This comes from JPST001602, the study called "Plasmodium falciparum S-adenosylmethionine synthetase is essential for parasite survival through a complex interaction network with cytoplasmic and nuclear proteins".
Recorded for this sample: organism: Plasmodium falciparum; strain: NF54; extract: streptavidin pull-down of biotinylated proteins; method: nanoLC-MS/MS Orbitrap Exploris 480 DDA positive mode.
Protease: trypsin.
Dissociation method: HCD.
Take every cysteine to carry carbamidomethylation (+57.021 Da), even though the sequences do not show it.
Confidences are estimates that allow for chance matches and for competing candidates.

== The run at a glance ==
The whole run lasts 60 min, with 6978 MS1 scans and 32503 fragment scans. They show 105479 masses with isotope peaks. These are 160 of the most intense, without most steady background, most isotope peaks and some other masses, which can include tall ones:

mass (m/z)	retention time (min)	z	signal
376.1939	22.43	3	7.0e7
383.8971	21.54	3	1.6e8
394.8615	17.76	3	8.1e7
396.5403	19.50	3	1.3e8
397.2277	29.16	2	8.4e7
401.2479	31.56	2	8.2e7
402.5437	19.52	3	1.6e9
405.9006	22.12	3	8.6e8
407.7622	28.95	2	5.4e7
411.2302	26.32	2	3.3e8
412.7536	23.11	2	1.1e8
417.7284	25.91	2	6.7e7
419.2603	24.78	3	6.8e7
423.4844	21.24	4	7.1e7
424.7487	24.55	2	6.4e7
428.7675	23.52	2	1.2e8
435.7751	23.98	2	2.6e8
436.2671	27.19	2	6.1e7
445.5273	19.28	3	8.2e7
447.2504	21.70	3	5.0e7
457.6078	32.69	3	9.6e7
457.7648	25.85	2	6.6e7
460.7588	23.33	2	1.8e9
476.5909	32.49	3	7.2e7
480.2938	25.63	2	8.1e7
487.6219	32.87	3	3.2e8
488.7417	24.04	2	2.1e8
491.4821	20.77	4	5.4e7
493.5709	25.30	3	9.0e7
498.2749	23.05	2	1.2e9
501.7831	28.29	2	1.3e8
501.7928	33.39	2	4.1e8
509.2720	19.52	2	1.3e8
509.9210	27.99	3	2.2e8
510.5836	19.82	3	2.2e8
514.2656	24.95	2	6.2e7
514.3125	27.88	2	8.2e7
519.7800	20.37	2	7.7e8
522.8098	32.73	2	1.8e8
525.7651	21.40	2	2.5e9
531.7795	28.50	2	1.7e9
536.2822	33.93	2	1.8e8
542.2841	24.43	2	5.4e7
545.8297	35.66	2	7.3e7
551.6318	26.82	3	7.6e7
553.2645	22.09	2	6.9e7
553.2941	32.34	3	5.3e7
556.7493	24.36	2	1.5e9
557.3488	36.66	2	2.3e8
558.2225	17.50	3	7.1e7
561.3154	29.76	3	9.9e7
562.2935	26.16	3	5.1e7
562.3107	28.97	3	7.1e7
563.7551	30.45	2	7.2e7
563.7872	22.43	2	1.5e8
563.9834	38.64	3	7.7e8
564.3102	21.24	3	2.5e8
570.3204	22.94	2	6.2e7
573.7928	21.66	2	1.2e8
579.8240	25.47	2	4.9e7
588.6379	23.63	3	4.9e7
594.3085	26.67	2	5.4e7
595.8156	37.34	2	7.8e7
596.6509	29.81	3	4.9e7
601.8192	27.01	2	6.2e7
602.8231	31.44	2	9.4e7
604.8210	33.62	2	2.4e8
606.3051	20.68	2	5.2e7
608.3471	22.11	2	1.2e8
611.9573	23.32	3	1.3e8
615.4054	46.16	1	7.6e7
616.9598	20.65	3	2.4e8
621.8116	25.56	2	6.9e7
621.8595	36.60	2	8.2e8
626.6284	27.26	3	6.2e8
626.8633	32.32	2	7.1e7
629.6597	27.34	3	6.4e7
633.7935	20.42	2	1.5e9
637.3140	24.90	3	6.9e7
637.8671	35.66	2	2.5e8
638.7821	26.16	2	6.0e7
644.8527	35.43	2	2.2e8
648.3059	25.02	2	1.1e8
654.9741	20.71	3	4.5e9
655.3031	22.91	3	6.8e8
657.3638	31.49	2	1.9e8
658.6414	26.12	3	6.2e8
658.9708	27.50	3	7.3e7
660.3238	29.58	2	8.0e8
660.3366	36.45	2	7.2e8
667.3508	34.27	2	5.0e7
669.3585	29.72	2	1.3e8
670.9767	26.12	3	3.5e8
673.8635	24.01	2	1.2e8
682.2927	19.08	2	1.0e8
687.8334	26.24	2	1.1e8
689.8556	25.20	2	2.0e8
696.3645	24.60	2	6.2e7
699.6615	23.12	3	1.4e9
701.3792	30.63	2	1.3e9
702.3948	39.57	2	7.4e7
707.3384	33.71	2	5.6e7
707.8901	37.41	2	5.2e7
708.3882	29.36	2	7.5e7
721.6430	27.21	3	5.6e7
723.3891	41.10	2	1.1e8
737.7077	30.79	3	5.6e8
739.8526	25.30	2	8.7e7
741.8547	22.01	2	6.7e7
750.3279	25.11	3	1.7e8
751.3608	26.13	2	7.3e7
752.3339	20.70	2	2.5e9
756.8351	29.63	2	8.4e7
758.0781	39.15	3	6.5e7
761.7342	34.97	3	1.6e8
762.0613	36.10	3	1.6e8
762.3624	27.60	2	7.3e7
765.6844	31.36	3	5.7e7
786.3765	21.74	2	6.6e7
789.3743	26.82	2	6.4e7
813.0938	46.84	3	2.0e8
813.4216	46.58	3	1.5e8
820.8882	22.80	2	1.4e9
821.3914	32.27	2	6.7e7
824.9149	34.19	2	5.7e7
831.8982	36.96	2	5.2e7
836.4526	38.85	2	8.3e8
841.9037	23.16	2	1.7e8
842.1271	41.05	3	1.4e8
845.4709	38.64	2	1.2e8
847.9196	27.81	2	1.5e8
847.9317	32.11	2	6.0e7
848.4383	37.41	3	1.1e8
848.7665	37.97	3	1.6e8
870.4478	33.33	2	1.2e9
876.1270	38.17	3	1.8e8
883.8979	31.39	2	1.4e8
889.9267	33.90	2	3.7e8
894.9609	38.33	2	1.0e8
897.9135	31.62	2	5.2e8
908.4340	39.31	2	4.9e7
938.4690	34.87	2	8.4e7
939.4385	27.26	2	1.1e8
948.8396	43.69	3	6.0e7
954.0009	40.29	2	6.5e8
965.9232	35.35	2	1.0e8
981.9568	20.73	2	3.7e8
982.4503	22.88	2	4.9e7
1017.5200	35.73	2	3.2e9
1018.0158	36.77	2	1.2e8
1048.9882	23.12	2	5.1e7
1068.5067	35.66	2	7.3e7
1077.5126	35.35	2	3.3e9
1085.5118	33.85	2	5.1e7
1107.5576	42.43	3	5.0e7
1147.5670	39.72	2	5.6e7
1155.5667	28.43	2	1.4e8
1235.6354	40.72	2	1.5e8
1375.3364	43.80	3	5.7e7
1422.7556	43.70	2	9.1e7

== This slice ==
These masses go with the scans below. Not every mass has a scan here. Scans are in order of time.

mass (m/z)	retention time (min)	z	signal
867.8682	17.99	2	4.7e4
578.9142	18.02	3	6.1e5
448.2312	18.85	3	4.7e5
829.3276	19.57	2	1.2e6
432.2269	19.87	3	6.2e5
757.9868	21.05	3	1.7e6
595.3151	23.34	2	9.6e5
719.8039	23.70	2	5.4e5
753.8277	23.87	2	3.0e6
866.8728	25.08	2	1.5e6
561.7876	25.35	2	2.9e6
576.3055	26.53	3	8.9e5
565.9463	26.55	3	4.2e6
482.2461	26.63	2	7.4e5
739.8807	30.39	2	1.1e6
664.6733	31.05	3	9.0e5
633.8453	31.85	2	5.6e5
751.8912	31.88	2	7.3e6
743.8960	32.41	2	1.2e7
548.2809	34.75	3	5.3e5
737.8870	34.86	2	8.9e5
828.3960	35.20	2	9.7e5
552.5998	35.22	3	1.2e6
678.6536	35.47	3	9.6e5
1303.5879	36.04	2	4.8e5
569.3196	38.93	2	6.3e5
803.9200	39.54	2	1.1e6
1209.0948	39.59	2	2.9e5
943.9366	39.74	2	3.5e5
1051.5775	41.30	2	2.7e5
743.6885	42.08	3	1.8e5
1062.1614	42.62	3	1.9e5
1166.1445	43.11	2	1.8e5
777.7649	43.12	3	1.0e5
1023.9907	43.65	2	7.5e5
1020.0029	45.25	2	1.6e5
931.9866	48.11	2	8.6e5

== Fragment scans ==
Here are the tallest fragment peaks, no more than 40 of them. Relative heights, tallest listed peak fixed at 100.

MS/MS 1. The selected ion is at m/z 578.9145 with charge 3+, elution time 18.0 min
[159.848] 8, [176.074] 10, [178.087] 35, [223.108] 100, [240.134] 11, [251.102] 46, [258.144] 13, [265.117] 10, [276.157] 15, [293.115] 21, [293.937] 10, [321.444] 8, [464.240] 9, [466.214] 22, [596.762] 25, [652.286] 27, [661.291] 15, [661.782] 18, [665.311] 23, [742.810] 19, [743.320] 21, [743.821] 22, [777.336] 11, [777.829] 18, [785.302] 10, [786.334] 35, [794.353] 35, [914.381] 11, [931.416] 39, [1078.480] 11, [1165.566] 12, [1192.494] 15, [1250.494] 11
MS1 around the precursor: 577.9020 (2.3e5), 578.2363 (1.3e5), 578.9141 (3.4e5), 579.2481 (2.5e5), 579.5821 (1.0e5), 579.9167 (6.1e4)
Ranked matches:
#1 YSYENFHENSSTEK	0.99
Annotation:
  276.157 y2
  464.240 y4
  665.311 y6
  794.353 y7
  931.416 y8
  466.214 y8^2
  1078.480 y9
  596.762 y10^2
  661.291 y11^2
  742.810 y12^2
  786.334 y13^2
  251.102 b2
  258.144 y2-H2O
  777.336 y7-NH3
  914.381 y8-NH3
  652.286 y11-H2O^2
  777.829 y13-NH3^2
  223.108 a2
  265.117 int YE-CO
  293.115 int YE

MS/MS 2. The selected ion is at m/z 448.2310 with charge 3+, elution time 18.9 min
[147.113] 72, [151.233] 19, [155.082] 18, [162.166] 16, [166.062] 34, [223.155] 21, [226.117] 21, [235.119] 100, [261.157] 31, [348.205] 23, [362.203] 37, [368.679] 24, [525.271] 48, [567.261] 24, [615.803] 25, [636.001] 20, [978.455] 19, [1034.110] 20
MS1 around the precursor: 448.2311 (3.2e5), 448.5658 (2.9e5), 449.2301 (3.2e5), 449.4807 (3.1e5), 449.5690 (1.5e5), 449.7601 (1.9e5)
Ranked matches:
#1 IPHINNEYTNK	0.90
Annotation:
  147.113 y1
  261.157 y2
  362.203 y3
  525.271 y4
  348.205 b3
  978.455 y8-NH3
  235.119 int PH

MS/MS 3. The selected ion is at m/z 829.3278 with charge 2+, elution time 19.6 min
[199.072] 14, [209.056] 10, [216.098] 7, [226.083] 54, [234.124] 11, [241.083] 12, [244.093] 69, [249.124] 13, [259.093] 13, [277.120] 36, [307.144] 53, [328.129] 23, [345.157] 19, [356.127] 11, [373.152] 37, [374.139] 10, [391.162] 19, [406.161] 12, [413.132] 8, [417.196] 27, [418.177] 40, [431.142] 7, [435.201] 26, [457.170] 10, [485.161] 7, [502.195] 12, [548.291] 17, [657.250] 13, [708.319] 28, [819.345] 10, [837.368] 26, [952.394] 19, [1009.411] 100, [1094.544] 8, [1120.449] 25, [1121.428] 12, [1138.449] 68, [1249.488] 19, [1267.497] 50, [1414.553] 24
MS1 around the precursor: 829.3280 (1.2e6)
Ranked matches:
#1 ENFEEGDECIQCK	0.99
Annotation:
  307.144 y2
  435.201 y3
  548.291 y4
  708.319 y5
  837.368 y6
  952.394 y7
  1009.411 y8
  1138.449 y9
  1267.497 y10
  1414.553 y11
  244.093 b2
  391.162 b3
  417.196 y3-H2O
  418.177 y3-NH3
  819.345 y6-H2O
  1120.449 y9-H2O
  1121.428 y9-NH3
  1249.488 y10-H2O
  226.083 b2-H2O
  373.152 b3-H2O
  374.139 b3-NH3
  502.195 b4-H2O
  216.098 a2
  241.083 int EE-H2O
  249.124 int FE-CO
  259.093 int EE
  277.120 int FE
  406.161 int FEE
  431.142 int EEGD

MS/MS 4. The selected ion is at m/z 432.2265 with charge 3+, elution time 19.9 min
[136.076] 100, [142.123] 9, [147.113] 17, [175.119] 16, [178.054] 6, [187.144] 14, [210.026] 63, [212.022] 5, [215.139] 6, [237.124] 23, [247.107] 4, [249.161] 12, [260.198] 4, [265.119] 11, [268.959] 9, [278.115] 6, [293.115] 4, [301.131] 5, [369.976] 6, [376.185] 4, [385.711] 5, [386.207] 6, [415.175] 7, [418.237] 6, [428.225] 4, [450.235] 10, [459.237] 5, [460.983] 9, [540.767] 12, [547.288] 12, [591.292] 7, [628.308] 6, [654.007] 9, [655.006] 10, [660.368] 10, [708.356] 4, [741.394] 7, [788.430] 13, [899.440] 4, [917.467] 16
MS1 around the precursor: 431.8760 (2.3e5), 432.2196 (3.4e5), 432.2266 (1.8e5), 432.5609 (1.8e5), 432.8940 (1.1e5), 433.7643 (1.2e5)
Ranked matches:
#1 LTYEQIEKDR	0.99
Annotation:
  175.119 y1
  418.237 y3
  547.288 y4
  660.368 y5
  788.430 y6
  917.467 y7
  459.237 y7^2
  540.767 y8^2
  591.292 y9^2
  215.139 b2
  385.711 y6-H2O^2
  386.207 y6-NH3^2
  450.235 y7-H2O^2
  187.144 a2
  237.124 int TY-CO
  247.107 int TY-H2O
  265.119 int TY
  293.115 int YE
  136.076 Y immonium

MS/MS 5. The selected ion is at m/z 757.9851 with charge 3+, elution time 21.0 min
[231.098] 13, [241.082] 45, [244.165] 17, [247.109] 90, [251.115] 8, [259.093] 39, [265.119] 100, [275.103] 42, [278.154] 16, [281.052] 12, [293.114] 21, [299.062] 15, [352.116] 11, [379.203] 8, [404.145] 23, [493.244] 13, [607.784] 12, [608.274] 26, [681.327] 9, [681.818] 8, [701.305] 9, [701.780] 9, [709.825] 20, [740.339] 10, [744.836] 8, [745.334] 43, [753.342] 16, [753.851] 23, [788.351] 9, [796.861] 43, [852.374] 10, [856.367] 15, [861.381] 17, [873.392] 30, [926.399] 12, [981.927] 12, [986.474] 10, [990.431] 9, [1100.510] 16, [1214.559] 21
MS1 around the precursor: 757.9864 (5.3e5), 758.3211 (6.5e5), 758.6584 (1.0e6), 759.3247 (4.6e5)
Ranked matches:
#1 EYEEESSGFNNIQHDNTMK	0.90
Annotation:
  278.154 y2
  379.203 y3
  493.244 y4
  608.274 y5
  745.334 y6
  873.392 y7
  986.474 y8
  1100.510 y9
  1214.559 y10
  607.784 y10^2
  681.327 y11^2
  709.825 y12^2
  753.342 y13^2
  796.861 y14^2
  861.381 y15^2
  990.431 y17^2
  293.114 b2
  856.367 y7-NH3
  701.305 y12-NH3^2
  744.836 y13-NH3^2
  788.351 y14-NH3^2
  852.374 y15-H2O^2
  981.927 y17-NH3^2
  275.103 b2-H2O
  404.145 b3-H2O
  265.119 a2
  231.098 int EE-CO
  241.082 int EE-H2O
  259.093 int EE

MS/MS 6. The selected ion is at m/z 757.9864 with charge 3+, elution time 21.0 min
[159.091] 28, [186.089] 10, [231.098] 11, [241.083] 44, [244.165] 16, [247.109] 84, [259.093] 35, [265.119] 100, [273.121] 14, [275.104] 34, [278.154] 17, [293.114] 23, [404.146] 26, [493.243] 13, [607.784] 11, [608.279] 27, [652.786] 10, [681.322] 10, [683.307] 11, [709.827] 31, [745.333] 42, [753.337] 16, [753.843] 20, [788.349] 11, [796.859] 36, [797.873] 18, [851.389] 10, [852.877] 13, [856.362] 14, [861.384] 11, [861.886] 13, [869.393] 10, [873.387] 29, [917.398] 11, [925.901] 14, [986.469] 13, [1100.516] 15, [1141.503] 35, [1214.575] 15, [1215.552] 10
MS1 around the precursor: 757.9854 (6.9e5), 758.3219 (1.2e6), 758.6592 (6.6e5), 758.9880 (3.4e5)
Same precursor as scan 5 and at about the same time. Recurring here: that scan's y9, y10, y10^2, y11^2, y12^2, y13^2, y14^2 and y15^2.
Ranked matches:
#1 EYEEESSGFNNIQHDNTMK	0.99
Annotation:
  278.154 y2
  493.243 y4
  608.279 y5
  745.333 y6
  873.387 y7
  986.469 y8
  1100.516 y9
  1214.575 y10
  607.784 y10^2
  681.322 y11^2
  709.827 y12^2
  753.337 y13^2
  796.859 y14^2
  861.384 y15^2
  925.901 y16^2
  293.114 b2
  856.362 y7-NH3
  788.349 y14-NH3^2
  852.877 y15-NH3^2
  917.398 y16-NH3^2
  275.104 b2-H2O
  404.146 b3-H2O
  265.119 a2
  231.098 int EE-CO
  241.083 int EE-H2O
  259.093 int EE
  753.843 y13^2 M+1
  861.886 y15^2 M+1

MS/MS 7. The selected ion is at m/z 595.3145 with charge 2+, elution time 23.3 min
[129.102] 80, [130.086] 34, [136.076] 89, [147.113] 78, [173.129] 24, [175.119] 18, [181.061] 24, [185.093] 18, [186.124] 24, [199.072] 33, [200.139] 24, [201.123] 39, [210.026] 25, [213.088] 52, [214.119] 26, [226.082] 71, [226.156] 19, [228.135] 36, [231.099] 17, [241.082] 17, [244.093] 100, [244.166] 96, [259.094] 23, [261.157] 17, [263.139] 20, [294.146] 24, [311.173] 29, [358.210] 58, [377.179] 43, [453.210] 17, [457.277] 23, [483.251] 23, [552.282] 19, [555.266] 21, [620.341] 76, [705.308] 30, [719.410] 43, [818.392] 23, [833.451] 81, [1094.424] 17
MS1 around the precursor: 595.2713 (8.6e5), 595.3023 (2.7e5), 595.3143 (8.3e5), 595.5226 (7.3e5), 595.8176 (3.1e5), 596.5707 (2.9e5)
Ranked matches:
#1 ENINVYVNPK	0.99
Annotation:
  147.113 y1
  244.166 y2
  358.210 y3
  457.277 y4
  620.341 y5
  719.410 y6
  833.451 y7
  244.093 b2
  129.102 y1-H2O
  130.086 y1-NH3
  226.156 y2-H2O
  226.082 b2-H2O
  453.210 b4-H2O
  552.282 b5-H2O
  186.124 int NV-CO
  200.139 int NI-CO
  214.119 int NV
  228.135 int NI
  263.139 int VY
  311.173 int VNP
  136.076 Y immonium

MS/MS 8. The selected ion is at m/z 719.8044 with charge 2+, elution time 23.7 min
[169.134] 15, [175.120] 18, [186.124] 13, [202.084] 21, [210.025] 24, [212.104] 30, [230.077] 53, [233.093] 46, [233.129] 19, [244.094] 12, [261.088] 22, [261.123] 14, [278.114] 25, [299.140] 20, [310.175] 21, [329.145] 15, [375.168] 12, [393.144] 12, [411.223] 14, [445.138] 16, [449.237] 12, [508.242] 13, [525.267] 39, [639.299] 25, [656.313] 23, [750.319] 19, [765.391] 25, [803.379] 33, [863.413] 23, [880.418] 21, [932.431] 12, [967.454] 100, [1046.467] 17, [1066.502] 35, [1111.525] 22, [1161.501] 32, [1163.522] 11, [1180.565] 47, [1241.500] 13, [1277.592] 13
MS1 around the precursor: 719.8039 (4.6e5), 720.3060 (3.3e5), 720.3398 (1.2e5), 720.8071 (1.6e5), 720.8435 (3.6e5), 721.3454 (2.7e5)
Ranked matches:
#1 YNDNEFMNTYK	0.99
Annotation:
  310.175 y2
  411.223 y3
  525.267 y4
  656.313 y5
  803.379 y6
  932.431 y7
  1046.467 y8
  1161.501 y9
  278.114 b2
  393.144 b3
  508.242 y4-NH3
  261.088 b2-NH3

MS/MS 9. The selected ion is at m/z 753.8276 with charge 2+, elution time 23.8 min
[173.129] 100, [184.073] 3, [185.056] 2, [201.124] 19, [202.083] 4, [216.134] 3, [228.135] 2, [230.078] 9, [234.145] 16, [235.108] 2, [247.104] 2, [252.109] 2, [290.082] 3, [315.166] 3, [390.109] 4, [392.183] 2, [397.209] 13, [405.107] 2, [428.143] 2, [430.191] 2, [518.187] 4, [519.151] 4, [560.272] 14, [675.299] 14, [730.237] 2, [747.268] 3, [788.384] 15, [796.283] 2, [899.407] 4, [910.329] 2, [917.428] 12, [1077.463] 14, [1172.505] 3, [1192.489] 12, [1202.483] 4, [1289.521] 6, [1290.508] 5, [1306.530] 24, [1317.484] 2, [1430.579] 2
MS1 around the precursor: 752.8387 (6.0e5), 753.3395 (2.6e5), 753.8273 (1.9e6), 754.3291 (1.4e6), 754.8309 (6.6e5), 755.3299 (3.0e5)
Ranked matches:
#1 SINDCELDYYSK	0.99
Annotation:
  234.145 y2
  397.209 y3
  560.272 y4
  675.299 y5
  788.384 y6
  917.428 y7
  1077.463 y8
  1192.489 y9
  1306.530 y10
  201.124 b2
  315.166 b3
  430.191 b4
  216.134 y2-H2O
  173.129 a2
  202.083 int ND-CO
  228.135 int IN
  230.078 int ND
  290.082 int CE
  390.109 int NDC
  392.183 int LDY
  405.107 int DCE
  519.151 int NDCE

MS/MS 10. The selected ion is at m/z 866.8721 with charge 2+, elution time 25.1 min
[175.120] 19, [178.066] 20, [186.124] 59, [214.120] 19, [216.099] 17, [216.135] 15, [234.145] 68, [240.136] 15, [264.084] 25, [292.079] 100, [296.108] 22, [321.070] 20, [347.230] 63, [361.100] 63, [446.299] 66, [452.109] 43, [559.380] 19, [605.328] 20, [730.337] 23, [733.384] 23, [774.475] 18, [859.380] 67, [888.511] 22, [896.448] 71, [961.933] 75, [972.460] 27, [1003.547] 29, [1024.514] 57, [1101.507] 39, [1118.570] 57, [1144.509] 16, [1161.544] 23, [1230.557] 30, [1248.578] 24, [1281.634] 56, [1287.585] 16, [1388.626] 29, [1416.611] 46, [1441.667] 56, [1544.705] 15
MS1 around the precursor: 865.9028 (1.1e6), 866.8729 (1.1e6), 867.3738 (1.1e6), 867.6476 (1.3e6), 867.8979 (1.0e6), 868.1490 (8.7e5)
Ranked matches:
#1 MCCYDDNTNIVLSK	0.99
Annotation:
  234.145 y2
  347.230 y3
  446.299 y4
  559.380 y5
  774.475 y7
  888.511 y8
  1003.547 y9
  1118.570 y10
  1281.634 y11
  1441.667 y12
  292.079 b2
  452.109 b3
  216.135 y2-H2O
  264.084 a2
  216.099 int NT
  321.070 int CC
Likely also present: DRDTLEEIEEGEKPTESMESHQYQTEVTR [z=4] - y1 175.120, y5 605.328, b6 730.337, y6 733.384, b7 859.380, y7 896.448, b8 972.460, y8 1024.514, b9 1101.507, b10 1230.557, b12 1416.611, b13 1544.705

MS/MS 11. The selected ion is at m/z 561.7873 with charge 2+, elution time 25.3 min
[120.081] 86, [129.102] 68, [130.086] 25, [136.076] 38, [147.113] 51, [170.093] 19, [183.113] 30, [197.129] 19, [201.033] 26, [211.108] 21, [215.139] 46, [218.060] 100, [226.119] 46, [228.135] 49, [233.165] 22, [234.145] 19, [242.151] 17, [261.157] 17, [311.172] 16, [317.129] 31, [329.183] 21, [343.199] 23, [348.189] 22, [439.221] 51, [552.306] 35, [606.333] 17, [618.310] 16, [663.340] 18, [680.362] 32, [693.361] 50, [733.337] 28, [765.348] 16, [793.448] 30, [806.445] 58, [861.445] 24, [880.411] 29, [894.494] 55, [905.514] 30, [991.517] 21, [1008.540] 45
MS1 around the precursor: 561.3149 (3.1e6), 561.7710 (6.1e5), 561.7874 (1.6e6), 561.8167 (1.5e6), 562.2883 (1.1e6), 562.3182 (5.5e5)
Ranked matches:
#1 GCVLSAAMVSK	0.99
Annotation:
  147.113 y1
  234.145 y2
  606.333 y6
  693.361 y7
  806.445 y8
  905.514 y9
  218.060 b2
  317.129 b3
  129.102 y1-H2O
  130.086 y1-NH3
  343.199 int LSAA

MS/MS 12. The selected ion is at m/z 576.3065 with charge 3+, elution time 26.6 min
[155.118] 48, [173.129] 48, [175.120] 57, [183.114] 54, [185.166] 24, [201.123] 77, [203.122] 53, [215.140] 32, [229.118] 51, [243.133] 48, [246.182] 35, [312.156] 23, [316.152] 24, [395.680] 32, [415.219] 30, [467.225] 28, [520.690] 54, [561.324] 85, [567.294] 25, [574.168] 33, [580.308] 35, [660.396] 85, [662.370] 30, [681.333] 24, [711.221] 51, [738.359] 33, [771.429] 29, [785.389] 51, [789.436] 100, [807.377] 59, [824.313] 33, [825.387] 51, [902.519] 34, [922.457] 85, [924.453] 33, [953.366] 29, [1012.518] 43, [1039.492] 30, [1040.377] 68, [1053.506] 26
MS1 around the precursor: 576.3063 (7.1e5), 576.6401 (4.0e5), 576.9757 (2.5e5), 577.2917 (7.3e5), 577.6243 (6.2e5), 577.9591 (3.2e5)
Ranked matches:
#1 GLTHSANGSLEVSDIVK	0.99
Annotation:
  246.182 y2
  561.324 y5
  660.396 y6
  789.436 y7
  902.519 y8
  567.294 b6
  681.333 b7
  738.359 b8
  825.387 b9
  771.429 y7-H2O
  807.377 b9-H2O
  316.152 int EVS
  415.219 int VSDI

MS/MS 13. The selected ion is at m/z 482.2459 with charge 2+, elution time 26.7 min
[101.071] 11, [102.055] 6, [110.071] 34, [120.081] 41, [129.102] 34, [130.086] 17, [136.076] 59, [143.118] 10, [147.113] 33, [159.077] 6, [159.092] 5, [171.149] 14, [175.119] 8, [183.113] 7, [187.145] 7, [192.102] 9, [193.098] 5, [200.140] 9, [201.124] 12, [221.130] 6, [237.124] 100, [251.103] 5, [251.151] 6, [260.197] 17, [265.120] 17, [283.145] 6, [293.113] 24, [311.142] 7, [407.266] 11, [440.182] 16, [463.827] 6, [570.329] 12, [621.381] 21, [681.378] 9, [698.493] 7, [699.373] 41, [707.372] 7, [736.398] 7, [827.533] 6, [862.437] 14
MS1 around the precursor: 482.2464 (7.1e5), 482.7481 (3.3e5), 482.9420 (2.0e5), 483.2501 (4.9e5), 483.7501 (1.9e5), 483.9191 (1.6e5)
Ranked matches:
#1 TYEYFIK	0.99
Annotation:
  147.113 y1
  260.197 y2
  407.266 y3
  570.329 y4
  699.373 y5
  862.437 y6
  265.120 b2
  129.102 y1-H2O
  130.086 y1-NH3
  237.124 a2
  283.145 int YF-CO
  293.113 int YE
  311.142 int YF
  440.182 int EYF
  102.055 E immonium
  120.081 F immonium
  136.076 Y immonium

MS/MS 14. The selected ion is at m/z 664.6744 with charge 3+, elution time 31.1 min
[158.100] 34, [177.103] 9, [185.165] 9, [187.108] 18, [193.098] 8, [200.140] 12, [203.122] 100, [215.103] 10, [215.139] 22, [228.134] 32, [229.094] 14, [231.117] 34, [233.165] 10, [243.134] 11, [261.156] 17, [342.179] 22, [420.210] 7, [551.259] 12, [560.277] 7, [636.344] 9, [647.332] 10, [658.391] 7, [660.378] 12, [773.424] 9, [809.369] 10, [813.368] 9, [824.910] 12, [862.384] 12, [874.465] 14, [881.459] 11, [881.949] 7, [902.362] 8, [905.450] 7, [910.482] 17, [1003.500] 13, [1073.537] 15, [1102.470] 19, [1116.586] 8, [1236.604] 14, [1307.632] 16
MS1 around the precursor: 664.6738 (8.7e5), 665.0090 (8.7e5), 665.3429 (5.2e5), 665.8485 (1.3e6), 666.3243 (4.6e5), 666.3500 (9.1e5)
Ranked matches:
#1 MVINNLAYYHDLGNINK	0.99
Annotation:
  261.156 y2
  658.391 y6
  773.424 y7
  910.482 y8
  1073.537 y9
  1236.604 y10
  1307.632 y11
  824.910 y14^2
  881.459 y15^2
  231.117 b2
  203.122 a2
  200.140 int IN-CO
  228.134 int IN
  229.094 int NN
  342.179 int INN

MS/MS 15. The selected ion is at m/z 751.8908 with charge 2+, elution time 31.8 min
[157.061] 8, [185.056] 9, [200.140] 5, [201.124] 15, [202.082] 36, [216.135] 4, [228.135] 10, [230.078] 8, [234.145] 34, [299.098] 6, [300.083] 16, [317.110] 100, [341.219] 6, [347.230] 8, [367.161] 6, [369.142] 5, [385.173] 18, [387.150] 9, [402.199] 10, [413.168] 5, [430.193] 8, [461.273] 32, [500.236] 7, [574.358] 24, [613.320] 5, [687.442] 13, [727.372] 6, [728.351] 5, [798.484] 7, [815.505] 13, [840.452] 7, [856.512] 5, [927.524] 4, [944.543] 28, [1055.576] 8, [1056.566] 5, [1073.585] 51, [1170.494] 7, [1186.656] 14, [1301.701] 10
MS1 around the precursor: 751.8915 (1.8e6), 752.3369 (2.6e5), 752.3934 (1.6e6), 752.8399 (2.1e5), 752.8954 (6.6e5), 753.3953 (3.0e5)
Ranked matches:
#1 SNDIEEQIINISK	0.99
Annotation:
  234.145 y2
  347.230 y3
  461.273 y4
  574.358 y5
  687.442 y6
  815.505 y7
  944.543 y8
  1073.585 y9
  1301.701 y11
  202.082 b2
  317.110 b3
  430.193 b4
  216.135 y2-H2O
  927.524 y8-NH3
  1055.576 y9-H2O
  1056.566 y9-NH3
  185.056 b2-NH3
  299.098 b3-H2O
  300.083 b3-NH3
  413.168 b4-NH3
  402.199 a4
  200.140 int IN-CO
  201.124 int IS
  228.135 int IN
  230.078 int ND
  341.219 int IIN
  369.142 int EEQ-H2O
  387.150 int EEQ
  500.236 int IEEQ

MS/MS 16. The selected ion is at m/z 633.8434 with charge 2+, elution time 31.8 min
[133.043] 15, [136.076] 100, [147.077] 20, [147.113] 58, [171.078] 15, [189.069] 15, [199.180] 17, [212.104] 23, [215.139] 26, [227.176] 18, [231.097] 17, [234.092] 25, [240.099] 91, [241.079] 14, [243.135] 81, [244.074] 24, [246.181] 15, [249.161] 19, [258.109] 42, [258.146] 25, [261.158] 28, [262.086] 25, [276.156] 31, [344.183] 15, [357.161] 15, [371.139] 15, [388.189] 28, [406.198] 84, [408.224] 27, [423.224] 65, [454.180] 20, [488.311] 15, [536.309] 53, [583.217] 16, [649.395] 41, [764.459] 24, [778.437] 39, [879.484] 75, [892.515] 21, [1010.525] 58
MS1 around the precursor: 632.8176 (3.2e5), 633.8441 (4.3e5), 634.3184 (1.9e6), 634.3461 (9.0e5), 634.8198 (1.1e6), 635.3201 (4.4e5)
Ranked matches:
#1 CTIQYIIEVK	0.99
Annotation:
  147.113 y1
  246.181 y2
  488.311 y4
  764.459 y6
  892.515 y7
  262.086 b2
  244.074 b2-H2O
  357.161 b3-H2O
  133.043 a1
  234.092 a2
  136.076 Y immonium
Likely also present: EQMTEILFEK [z=2] - b2 258.109, y2 276.156, y3 423.224, y4 536.309, y5 649.395, y6 778.437, y7 879.484, y8 1010.525

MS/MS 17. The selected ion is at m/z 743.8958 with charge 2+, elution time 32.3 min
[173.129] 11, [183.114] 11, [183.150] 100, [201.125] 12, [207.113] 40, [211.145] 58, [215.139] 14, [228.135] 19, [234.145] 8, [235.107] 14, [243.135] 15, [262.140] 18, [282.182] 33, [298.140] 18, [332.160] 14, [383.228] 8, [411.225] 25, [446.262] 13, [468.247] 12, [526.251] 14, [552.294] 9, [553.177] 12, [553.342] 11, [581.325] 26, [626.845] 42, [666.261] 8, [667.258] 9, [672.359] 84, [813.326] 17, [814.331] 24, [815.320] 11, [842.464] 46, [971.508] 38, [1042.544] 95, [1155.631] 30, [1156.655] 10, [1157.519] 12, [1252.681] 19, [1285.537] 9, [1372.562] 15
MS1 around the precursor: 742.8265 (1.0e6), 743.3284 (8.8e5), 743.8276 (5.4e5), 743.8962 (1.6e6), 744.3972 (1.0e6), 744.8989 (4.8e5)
Ranked matches:
#1 AYPLAEGLPEAIDK	0.99
Annotation:
  262.140 y2
  446.262 y4
  672.359 y6
  842.464 y8
  971.508 y9
  1042.544 y10
  1155.631 y11
  1252.681 y12
  626.845 y12^2
  235.107 b2
  332.160 b3
  207.113 a2
  183.150 int PL-CO
  211.145 int PL
  282.182 int PLA
  298.140 int PEA
  411.225 int PLAE
  468.247 int PLAEG
  526.251 int PEAID

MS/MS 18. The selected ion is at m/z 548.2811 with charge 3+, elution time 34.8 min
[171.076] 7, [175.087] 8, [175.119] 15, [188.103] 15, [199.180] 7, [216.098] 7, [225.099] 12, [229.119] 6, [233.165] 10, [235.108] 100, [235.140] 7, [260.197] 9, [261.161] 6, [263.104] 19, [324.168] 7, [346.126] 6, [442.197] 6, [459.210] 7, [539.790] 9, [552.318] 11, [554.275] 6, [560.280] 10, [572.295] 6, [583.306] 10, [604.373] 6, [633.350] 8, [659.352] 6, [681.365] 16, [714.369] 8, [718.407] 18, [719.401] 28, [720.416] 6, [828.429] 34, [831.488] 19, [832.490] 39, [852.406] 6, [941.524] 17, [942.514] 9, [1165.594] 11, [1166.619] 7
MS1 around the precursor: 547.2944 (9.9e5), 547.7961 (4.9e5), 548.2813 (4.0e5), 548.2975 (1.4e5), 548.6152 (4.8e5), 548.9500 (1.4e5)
Ranked matches:
#1 NTYVSHLFETYLR	0.99
Annotation:
  175.119 y1
  552.318 y4
  681.365 y5
  828.429 y6
  941.524 y7
  539.790 y8^2
  1165.594 y9
  583.306 y9^2
  714.369 y11^2
  216.098 b2
  188.103 a2
  324.168 int VSH

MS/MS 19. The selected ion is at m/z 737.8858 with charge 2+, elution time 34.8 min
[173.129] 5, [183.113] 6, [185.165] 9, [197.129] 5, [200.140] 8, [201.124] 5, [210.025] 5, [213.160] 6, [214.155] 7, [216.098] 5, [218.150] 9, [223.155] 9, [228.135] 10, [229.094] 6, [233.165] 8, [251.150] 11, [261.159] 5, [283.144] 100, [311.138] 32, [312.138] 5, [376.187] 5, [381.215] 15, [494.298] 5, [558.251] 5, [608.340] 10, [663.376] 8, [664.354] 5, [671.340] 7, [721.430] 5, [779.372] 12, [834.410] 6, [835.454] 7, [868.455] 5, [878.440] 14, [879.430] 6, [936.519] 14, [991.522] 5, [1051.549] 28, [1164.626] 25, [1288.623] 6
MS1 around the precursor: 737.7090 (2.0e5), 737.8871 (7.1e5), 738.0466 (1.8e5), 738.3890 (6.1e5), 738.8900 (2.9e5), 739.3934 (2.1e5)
Ranked matches:
#1 YFLDTNLNIYAK	0.99
Annotation:
  218.150 y2
  381.215 y3
  494.298 y4
  608.340 y5
  721.430 y6
  835.454 y7
  936.519 y8
  1051.549 y9
  1164.626 y10
  311.138 b2
  200.140 y2-H2O
  201.124 y2-NH3
  283.144 a2
  216.098 int TN
  228.135 int NL
  233.165 int FL-CO
  261.159 int FL
  376.187 int FLD

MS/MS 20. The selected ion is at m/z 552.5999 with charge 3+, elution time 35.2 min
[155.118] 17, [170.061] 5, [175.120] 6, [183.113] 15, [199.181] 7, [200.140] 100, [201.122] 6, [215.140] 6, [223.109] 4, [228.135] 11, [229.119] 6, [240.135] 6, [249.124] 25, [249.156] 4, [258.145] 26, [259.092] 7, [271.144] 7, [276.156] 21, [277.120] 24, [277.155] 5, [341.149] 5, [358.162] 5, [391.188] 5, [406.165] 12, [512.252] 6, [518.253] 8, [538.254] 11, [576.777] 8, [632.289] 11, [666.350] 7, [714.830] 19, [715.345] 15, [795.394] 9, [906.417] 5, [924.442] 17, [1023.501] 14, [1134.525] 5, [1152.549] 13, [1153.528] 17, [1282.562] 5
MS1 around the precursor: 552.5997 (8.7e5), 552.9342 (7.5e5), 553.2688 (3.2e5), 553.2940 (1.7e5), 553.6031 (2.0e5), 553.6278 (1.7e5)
Ranked matches:
#1 NIFEEVEEKFDEK	0.99
Annotation:
  276.156 y2
  391.188 y3
  538.254 y4
  666.350 y5
  795.394 y6
  924.442 y7
  1023.501 y8
  512.252 y8^2
  1152.549 y9
  576.777 y9^2
  714.830 y11^2
  228.135 b2
  258.145 y2-H2O
  906.417 y7-H2O
  1134.525 y9-H2O
  632.289 y10-H2O^2
  200.140 a2
  229.119 int EV
  249.124 int FE-CO
  259.092 int EE
  277.120 int FE
  358.162 int EEV
  406.165 int FEE

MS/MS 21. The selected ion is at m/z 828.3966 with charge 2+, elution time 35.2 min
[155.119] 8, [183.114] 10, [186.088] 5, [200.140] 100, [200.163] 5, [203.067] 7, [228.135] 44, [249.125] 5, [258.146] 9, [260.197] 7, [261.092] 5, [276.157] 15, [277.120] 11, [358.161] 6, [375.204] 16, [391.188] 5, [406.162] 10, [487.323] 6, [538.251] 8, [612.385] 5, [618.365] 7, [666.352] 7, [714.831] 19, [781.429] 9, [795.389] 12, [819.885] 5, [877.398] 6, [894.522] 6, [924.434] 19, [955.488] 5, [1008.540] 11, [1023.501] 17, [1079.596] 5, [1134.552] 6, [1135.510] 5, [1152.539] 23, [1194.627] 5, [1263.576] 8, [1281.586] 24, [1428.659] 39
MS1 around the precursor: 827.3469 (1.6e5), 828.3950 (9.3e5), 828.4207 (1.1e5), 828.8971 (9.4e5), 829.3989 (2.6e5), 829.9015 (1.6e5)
Same neutral mass as scan 20, in a different charge state and at about the same time. The peaks in common include that scan's y2, y4, y5, y6, y7, y8, y9 and y11^2.
Ranked matches:
#1 NIFEEVEEKFDEK	0.99
Annotation:
  276.157 y2
  538.251 y4
  666.352 y5
  795.389 y6
  924.434 y7
  1023.501 y8
  1152.539 y9
  1281.586 y10
  1428.659 y11
  714.831 y11^2
  228.135 b2
  375.204 b3
  258.146 y2-H2O
  1135.510 y9-NH3
  1263.576 y10-H2O
  200.140 a2
  819.885 prec-NH3^2
  249.125 int FE-CO
  277.120 int FE
  358.161 int EEV
  406.162 int FEE

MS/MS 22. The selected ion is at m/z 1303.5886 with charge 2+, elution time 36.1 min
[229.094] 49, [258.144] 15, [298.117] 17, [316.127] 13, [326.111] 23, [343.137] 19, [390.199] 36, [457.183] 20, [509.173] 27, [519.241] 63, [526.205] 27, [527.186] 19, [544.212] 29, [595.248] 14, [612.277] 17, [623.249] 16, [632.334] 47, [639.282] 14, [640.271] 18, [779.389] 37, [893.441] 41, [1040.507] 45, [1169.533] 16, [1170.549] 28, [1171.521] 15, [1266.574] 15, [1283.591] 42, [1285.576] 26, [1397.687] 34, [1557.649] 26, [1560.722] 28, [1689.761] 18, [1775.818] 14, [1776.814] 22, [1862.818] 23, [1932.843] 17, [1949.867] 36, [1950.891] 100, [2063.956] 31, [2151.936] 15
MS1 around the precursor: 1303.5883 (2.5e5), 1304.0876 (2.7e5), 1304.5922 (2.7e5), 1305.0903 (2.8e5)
Ranked matches:
#1 NNNNSISSSEYLNEFNFIENEK	0.99
Annotation:
  390.199 y3
  519.241 y4
  632.334 y5
  779.389 y6
  893.441 y7
  1040.507 y8
  1283.591 y10
  1775.818 y14
  1949.867 y16
  229.094 b2
  343.137 b3
  457.183 b4
  544.212 b5
  258.144 y2-H2O
  1266.574 y10-NH3
  1932.843 y16-NH3
  326.111 b3-NH3
  526.205 b5-H2O
  527.186 b5-NH3
  639.282 b6-H2O
  640.271 b6-NH3
  298.117 int NNS-H2O
  316.127 int NNS
  1776.814 y14 M+1

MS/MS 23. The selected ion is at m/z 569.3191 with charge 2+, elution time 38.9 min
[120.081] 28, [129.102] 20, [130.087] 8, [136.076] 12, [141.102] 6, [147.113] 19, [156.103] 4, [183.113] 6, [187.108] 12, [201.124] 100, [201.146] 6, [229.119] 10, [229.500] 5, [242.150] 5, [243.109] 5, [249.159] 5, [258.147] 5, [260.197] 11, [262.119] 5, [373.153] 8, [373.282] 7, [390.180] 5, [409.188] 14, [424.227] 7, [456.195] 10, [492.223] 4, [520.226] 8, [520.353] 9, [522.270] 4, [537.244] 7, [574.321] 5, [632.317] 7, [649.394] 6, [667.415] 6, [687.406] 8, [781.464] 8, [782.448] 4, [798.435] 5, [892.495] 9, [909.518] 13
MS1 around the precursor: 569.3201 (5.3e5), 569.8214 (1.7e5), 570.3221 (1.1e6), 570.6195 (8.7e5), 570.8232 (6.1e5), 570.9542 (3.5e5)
Ranked matches:
#1 DIQNFFIIK	0.99
Annotation:
  147.113 y1
  260.197 y2
  373.282 y3
  520.353 y4
  667.415 y5
  781.464 y6
  909.518 y7
  229.119 b2
  129.102 y1-H2O
  130.087 y1-NH3
  892.495 y7-NH3
  201.124 a2
  242.150 int IQ
  243.109 int QN
  262.119 int NF
  390.180 int QNF
  409.188 int NFF
  522.270 int NFFI
  537.244 int QNFF
  120.081 F immonium

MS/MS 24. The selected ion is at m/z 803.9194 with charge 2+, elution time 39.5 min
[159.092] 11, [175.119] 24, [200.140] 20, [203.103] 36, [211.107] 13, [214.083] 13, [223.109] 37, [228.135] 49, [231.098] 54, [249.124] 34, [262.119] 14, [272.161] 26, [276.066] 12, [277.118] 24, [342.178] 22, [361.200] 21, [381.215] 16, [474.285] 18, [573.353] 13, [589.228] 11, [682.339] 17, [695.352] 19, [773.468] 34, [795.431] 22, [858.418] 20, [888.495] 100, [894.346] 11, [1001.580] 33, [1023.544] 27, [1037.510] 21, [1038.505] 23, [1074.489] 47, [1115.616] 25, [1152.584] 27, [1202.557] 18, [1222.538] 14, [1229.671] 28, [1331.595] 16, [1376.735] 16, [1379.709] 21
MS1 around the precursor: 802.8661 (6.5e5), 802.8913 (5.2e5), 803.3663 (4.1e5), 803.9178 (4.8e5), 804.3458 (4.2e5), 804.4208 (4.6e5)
Ranked matches:
#1 TEFNNIDSLVIWR	0.99
Annotation:
  175.119 y1
  361.200 y2
  474.285 y3
  573.353 y4
  773.468 y6
  888.495 y7
  1001.580 y8
  1115.616 y9
  1229.671 y10
  1376.735 y11
  231.098 b2
  589.228 b5-NH3
  203.103 a2
  200.140 int NI-CO
  228.135 int NI
  249.124 int EF-CO
  262.119 int FN
  277.118 int EF
  342.178 int NNI
  159.092 W immonium

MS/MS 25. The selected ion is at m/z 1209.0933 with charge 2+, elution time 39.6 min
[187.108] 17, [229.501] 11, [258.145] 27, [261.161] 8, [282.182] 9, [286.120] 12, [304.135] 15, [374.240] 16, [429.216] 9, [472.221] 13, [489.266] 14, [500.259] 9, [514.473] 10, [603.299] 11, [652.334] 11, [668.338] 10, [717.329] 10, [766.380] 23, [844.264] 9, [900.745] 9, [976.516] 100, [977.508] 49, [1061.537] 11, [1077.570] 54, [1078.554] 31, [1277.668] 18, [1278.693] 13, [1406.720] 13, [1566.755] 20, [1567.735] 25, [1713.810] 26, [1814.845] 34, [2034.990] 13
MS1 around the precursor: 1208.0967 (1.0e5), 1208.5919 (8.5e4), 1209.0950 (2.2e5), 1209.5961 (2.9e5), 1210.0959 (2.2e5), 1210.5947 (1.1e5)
Ranked matches:
#1 SVAMTLTFCETVTPLNYDNLK	0.99
Annotation:
  374.240 y3
  489.266 y4
  652.334 y5
  766.380 y6
  976.516 y8
  1077.570 y9
  1277.668 y11
  1406.720 y12
  1566.755 y13
  1713.810 y14
  1814.845 y15
  187.108 b2
  258.145 b3
  472.221 b5-H2O
  304.135 int AMT

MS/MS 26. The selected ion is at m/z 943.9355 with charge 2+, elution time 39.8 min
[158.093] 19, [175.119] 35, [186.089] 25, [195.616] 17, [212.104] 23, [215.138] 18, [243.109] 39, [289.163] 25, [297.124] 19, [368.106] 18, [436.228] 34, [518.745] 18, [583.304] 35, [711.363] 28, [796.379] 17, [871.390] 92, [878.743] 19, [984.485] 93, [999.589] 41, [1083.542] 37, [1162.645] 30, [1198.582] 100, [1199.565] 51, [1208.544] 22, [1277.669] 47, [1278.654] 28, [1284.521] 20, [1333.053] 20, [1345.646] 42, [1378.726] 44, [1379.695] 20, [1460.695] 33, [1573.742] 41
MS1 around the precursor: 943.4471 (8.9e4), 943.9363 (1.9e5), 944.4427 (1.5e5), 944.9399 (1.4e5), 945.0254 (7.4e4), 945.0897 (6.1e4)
Ranked matches:
#1 ANQNNFDVICQFFNR	0.99
Annotation:
  175.119 y1
  289.163 y2
  436.228 y3
  583.304 y4
  711.363 y5
  871.390 y6
  984.485 y7
  1083.542 y8
  1198.582 y9
  1345.646 y10
  1573.742 y12
  186.089 b2
  297.124 b3-NH3
  158.093 a2
  243.109 int NQ

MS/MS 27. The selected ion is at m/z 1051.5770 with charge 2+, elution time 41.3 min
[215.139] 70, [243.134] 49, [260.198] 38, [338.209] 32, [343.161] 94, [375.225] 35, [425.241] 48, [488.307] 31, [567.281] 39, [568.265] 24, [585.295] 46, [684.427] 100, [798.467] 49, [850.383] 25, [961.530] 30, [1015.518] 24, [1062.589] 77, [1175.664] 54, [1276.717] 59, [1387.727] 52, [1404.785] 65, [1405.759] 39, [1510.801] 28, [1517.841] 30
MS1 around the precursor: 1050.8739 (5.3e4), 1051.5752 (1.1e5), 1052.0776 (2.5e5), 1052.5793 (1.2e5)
Ranked matches:
#1 EILNDIQTLTYNPVIDIK	0.99
Annotation:
  260.198 y2
  375.225 y3
  488.307 y4
  684.427 y6
  798.467 y7
  961.530 y8
  1062.589 y9
  1175.664 y10
  1276.717 y11
  1404.785 y12
  1517.841 y13
  243.134 b2
  585.295 b5
  1387.727 y12-NH3
  338.209 b3-H2O
  567.281 b5-H2O
  568.265 b5-NH3
  215.139 a2
  343.161 int LND
  425.241 int PVID

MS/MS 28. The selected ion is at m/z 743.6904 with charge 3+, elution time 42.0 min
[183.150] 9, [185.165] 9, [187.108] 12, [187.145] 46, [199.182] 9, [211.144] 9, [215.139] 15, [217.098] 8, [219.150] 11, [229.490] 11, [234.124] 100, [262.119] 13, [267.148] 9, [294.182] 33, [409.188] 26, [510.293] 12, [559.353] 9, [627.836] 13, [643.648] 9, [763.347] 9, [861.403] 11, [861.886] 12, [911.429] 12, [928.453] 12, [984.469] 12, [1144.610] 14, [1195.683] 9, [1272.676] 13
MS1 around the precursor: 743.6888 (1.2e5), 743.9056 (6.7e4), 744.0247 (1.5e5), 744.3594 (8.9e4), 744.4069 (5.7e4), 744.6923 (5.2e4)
Ranked matches:
#1 NFFVENNADHINFMEIFK	0.90
Annotation:
  294.182 y2
  928.453 y7
  861.403 y14^2
  984.469 y16^2
  262.119 b2
  409.188 b3
  911.429 y7-NH3
  234.124 a2

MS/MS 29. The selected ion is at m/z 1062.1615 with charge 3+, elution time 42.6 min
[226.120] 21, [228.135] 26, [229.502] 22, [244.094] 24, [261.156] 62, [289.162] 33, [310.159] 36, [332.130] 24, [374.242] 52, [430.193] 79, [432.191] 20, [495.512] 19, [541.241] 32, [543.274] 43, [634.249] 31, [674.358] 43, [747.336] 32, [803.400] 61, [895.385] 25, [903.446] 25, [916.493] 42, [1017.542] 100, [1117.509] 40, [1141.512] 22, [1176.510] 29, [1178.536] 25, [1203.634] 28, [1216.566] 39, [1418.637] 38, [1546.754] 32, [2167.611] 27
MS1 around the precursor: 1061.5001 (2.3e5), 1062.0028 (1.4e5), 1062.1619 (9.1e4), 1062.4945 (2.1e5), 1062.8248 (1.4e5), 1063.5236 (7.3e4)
Ranked matches:
#1 SNIDIFQDNEIYGDNENWTLENWINK	0.90
Annotation:
  261.156 y2
  374.242 y3
  674.358 y5
  803.400 y6
  916.493 y7
  1017.542 y8
  1203.634 y9
  430.193 b4
  543.274 b5
  1176.510 b10
  1117.509 y18-H2O^2
  228.135 int NI
  244.094 int QD

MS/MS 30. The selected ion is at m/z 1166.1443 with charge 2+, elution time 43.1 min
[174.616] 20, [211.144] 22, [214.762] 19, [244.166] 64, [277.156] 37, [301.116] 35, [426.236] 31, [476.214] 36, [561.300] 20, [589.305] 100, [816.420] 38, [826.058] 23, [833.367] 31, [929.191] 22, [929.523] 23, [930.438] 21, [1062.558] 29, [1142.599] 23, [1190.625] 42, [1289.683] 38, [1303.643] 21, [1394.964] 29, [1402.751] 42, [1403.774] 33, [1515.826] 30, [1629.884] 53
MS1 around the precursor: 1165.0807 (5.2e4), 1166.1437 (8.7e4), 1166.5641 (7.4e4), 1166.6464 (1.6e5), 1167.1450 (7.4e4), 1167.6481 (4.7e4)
Ranked matches:
#1 LPTNYINLLVQNTYVNNLPK	0.99
Annotation:
  244.166 y2
  1062.558 y9
  1190.625 y10
  1289.683 y11
  1402.751 y12
  1515.826 y13
  1629.884 y14
  211.144 b2
  426.236 b4
  589.305 b5
  816.420 b7
  929.523 b8
  561.300 a5
  277.156 int YI
  476.214 int PTNY

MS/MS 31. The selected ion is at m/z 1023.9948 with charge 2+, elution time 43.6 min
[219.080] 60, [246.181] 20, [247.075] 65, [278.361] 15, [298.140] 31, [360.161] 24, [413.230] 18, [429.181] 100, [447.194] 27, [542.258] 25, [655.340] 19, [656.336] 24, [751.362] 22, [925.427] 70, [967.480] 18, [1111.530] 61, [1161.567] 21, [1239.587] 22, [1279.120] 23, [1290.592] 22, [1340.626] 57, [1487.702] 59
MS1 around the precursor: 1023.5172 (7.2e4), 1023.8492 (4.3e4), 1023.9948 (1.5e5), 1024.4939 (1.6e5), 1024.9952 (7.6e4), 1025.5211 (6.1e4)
Ranked matches:
#1 DMISIFTQSVSSNFEDVK	0.99
Annotation:
  246.181 y2
  751.362 y6
  925.427 y8
  1111.530 y10
  1239.587 y11
  1340.626 y12
  1487.702 y13
  247.075 b2
  360.161 b3
  447.194 b4
  429.181 b4-H2O
  219.080 a2

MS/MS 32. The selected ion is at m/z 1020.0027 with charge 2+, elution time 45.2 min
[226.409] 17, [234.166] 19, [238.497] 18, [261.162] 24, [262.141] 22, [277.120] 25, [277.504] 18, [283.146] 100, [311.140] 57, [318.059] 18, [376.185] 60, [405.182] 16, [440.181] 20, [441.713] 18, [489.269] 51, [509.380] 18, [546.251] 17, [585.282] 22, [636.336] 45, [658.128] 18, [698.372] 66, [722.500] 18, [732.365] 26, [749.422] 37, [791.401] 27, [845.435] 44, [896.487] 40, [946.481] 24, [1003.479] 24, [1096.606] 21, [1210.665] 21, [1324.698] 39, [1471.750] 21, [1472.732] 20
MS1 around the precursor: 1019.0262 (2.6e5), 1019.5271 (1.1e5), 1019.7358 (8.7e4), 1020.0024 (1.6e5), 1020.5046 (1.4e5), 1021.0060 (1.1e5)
Ranked matches:
#1 YFEQFNNSLFLFLNDK	0.99
Annotation:
  262.141 y2
  376.185 y3
  489.269 y4
  636.336 y5
  749.422 y6
  896.487 y7
  1096.606 y9
  1210.665 y10
  1324.698 y11
  1471.750 y12
  311.140 b2
  440.181 b3
  791.401 y13-H2O^2
  283.146 a2
  261.162 int LF
  277.120 int FE

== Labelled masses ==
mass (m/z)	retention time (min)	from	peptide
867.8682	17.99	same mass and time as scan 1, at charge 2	YSYENFHENSSTEK
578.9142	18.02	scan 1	YSYENFHENSSTEK
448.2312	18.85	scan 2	IPHINNEYTNK
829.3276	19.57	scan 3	ENFEEGDECIQCK
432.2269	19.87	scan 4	LTYEQIEKDR
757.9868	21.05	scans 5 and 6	EYEEESSGFNNIQHDNTMK
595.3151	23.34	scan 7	ENINVYVNPK
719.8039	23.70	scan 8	YNDNEFMNTYK
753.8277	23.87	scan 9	SINDCELDYYSK
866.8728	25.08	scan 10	MCCYDDNTNIVLSK
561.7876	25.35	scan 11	GCVLSAAMVSK
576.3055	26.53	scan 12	GLTHSANGSLEVSDIVK
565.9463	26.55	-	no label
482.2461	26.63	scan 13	TYEYFIK
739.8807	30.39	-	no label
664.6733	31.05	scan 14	MVINNLAYYHDLGNINK
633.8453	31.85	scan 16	CTIQYIIEVK
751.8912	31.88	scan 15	SNDIEEQIINISK
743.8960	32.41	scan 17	AYPLAEGLPEAIDK
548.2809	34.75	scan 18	NTYVSHLFETYLR
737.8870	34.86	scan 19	YFLDTNLNIYAK
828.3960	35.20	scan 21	NIFEEVEEKFDEK
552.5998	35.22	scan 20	NIFEEVEEKFDEK
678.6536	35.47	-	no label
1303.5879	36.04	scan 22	NNNNSISSSEYLNEFNFIENEK
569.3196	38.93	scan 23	DIQNFFIIK
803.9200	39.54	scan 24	TEFNNIDSLVIWR
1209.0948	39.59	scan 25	SVAMTLTFCETVTPLNYDNLK
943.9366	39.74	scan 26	ANQNNFDVICQFFNR
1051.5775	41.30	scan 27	EILNDIQTLTYNPVIDIK
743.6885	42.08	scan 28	NFFVENNADHINFMEIFK
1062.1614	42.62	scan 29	SNIDIFQDNEIYGDNENWTLENWINK
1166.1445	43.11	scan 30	LPTNYINLLVQNTYVNNLPK
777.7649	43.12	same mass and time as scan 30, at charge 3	LPTNYINLLVQNTYVNNLPK
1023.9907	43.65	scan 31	DMISIFTQSVSSNFEDVK
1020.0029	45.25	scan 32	YFEQFNNSLFLFLNDK
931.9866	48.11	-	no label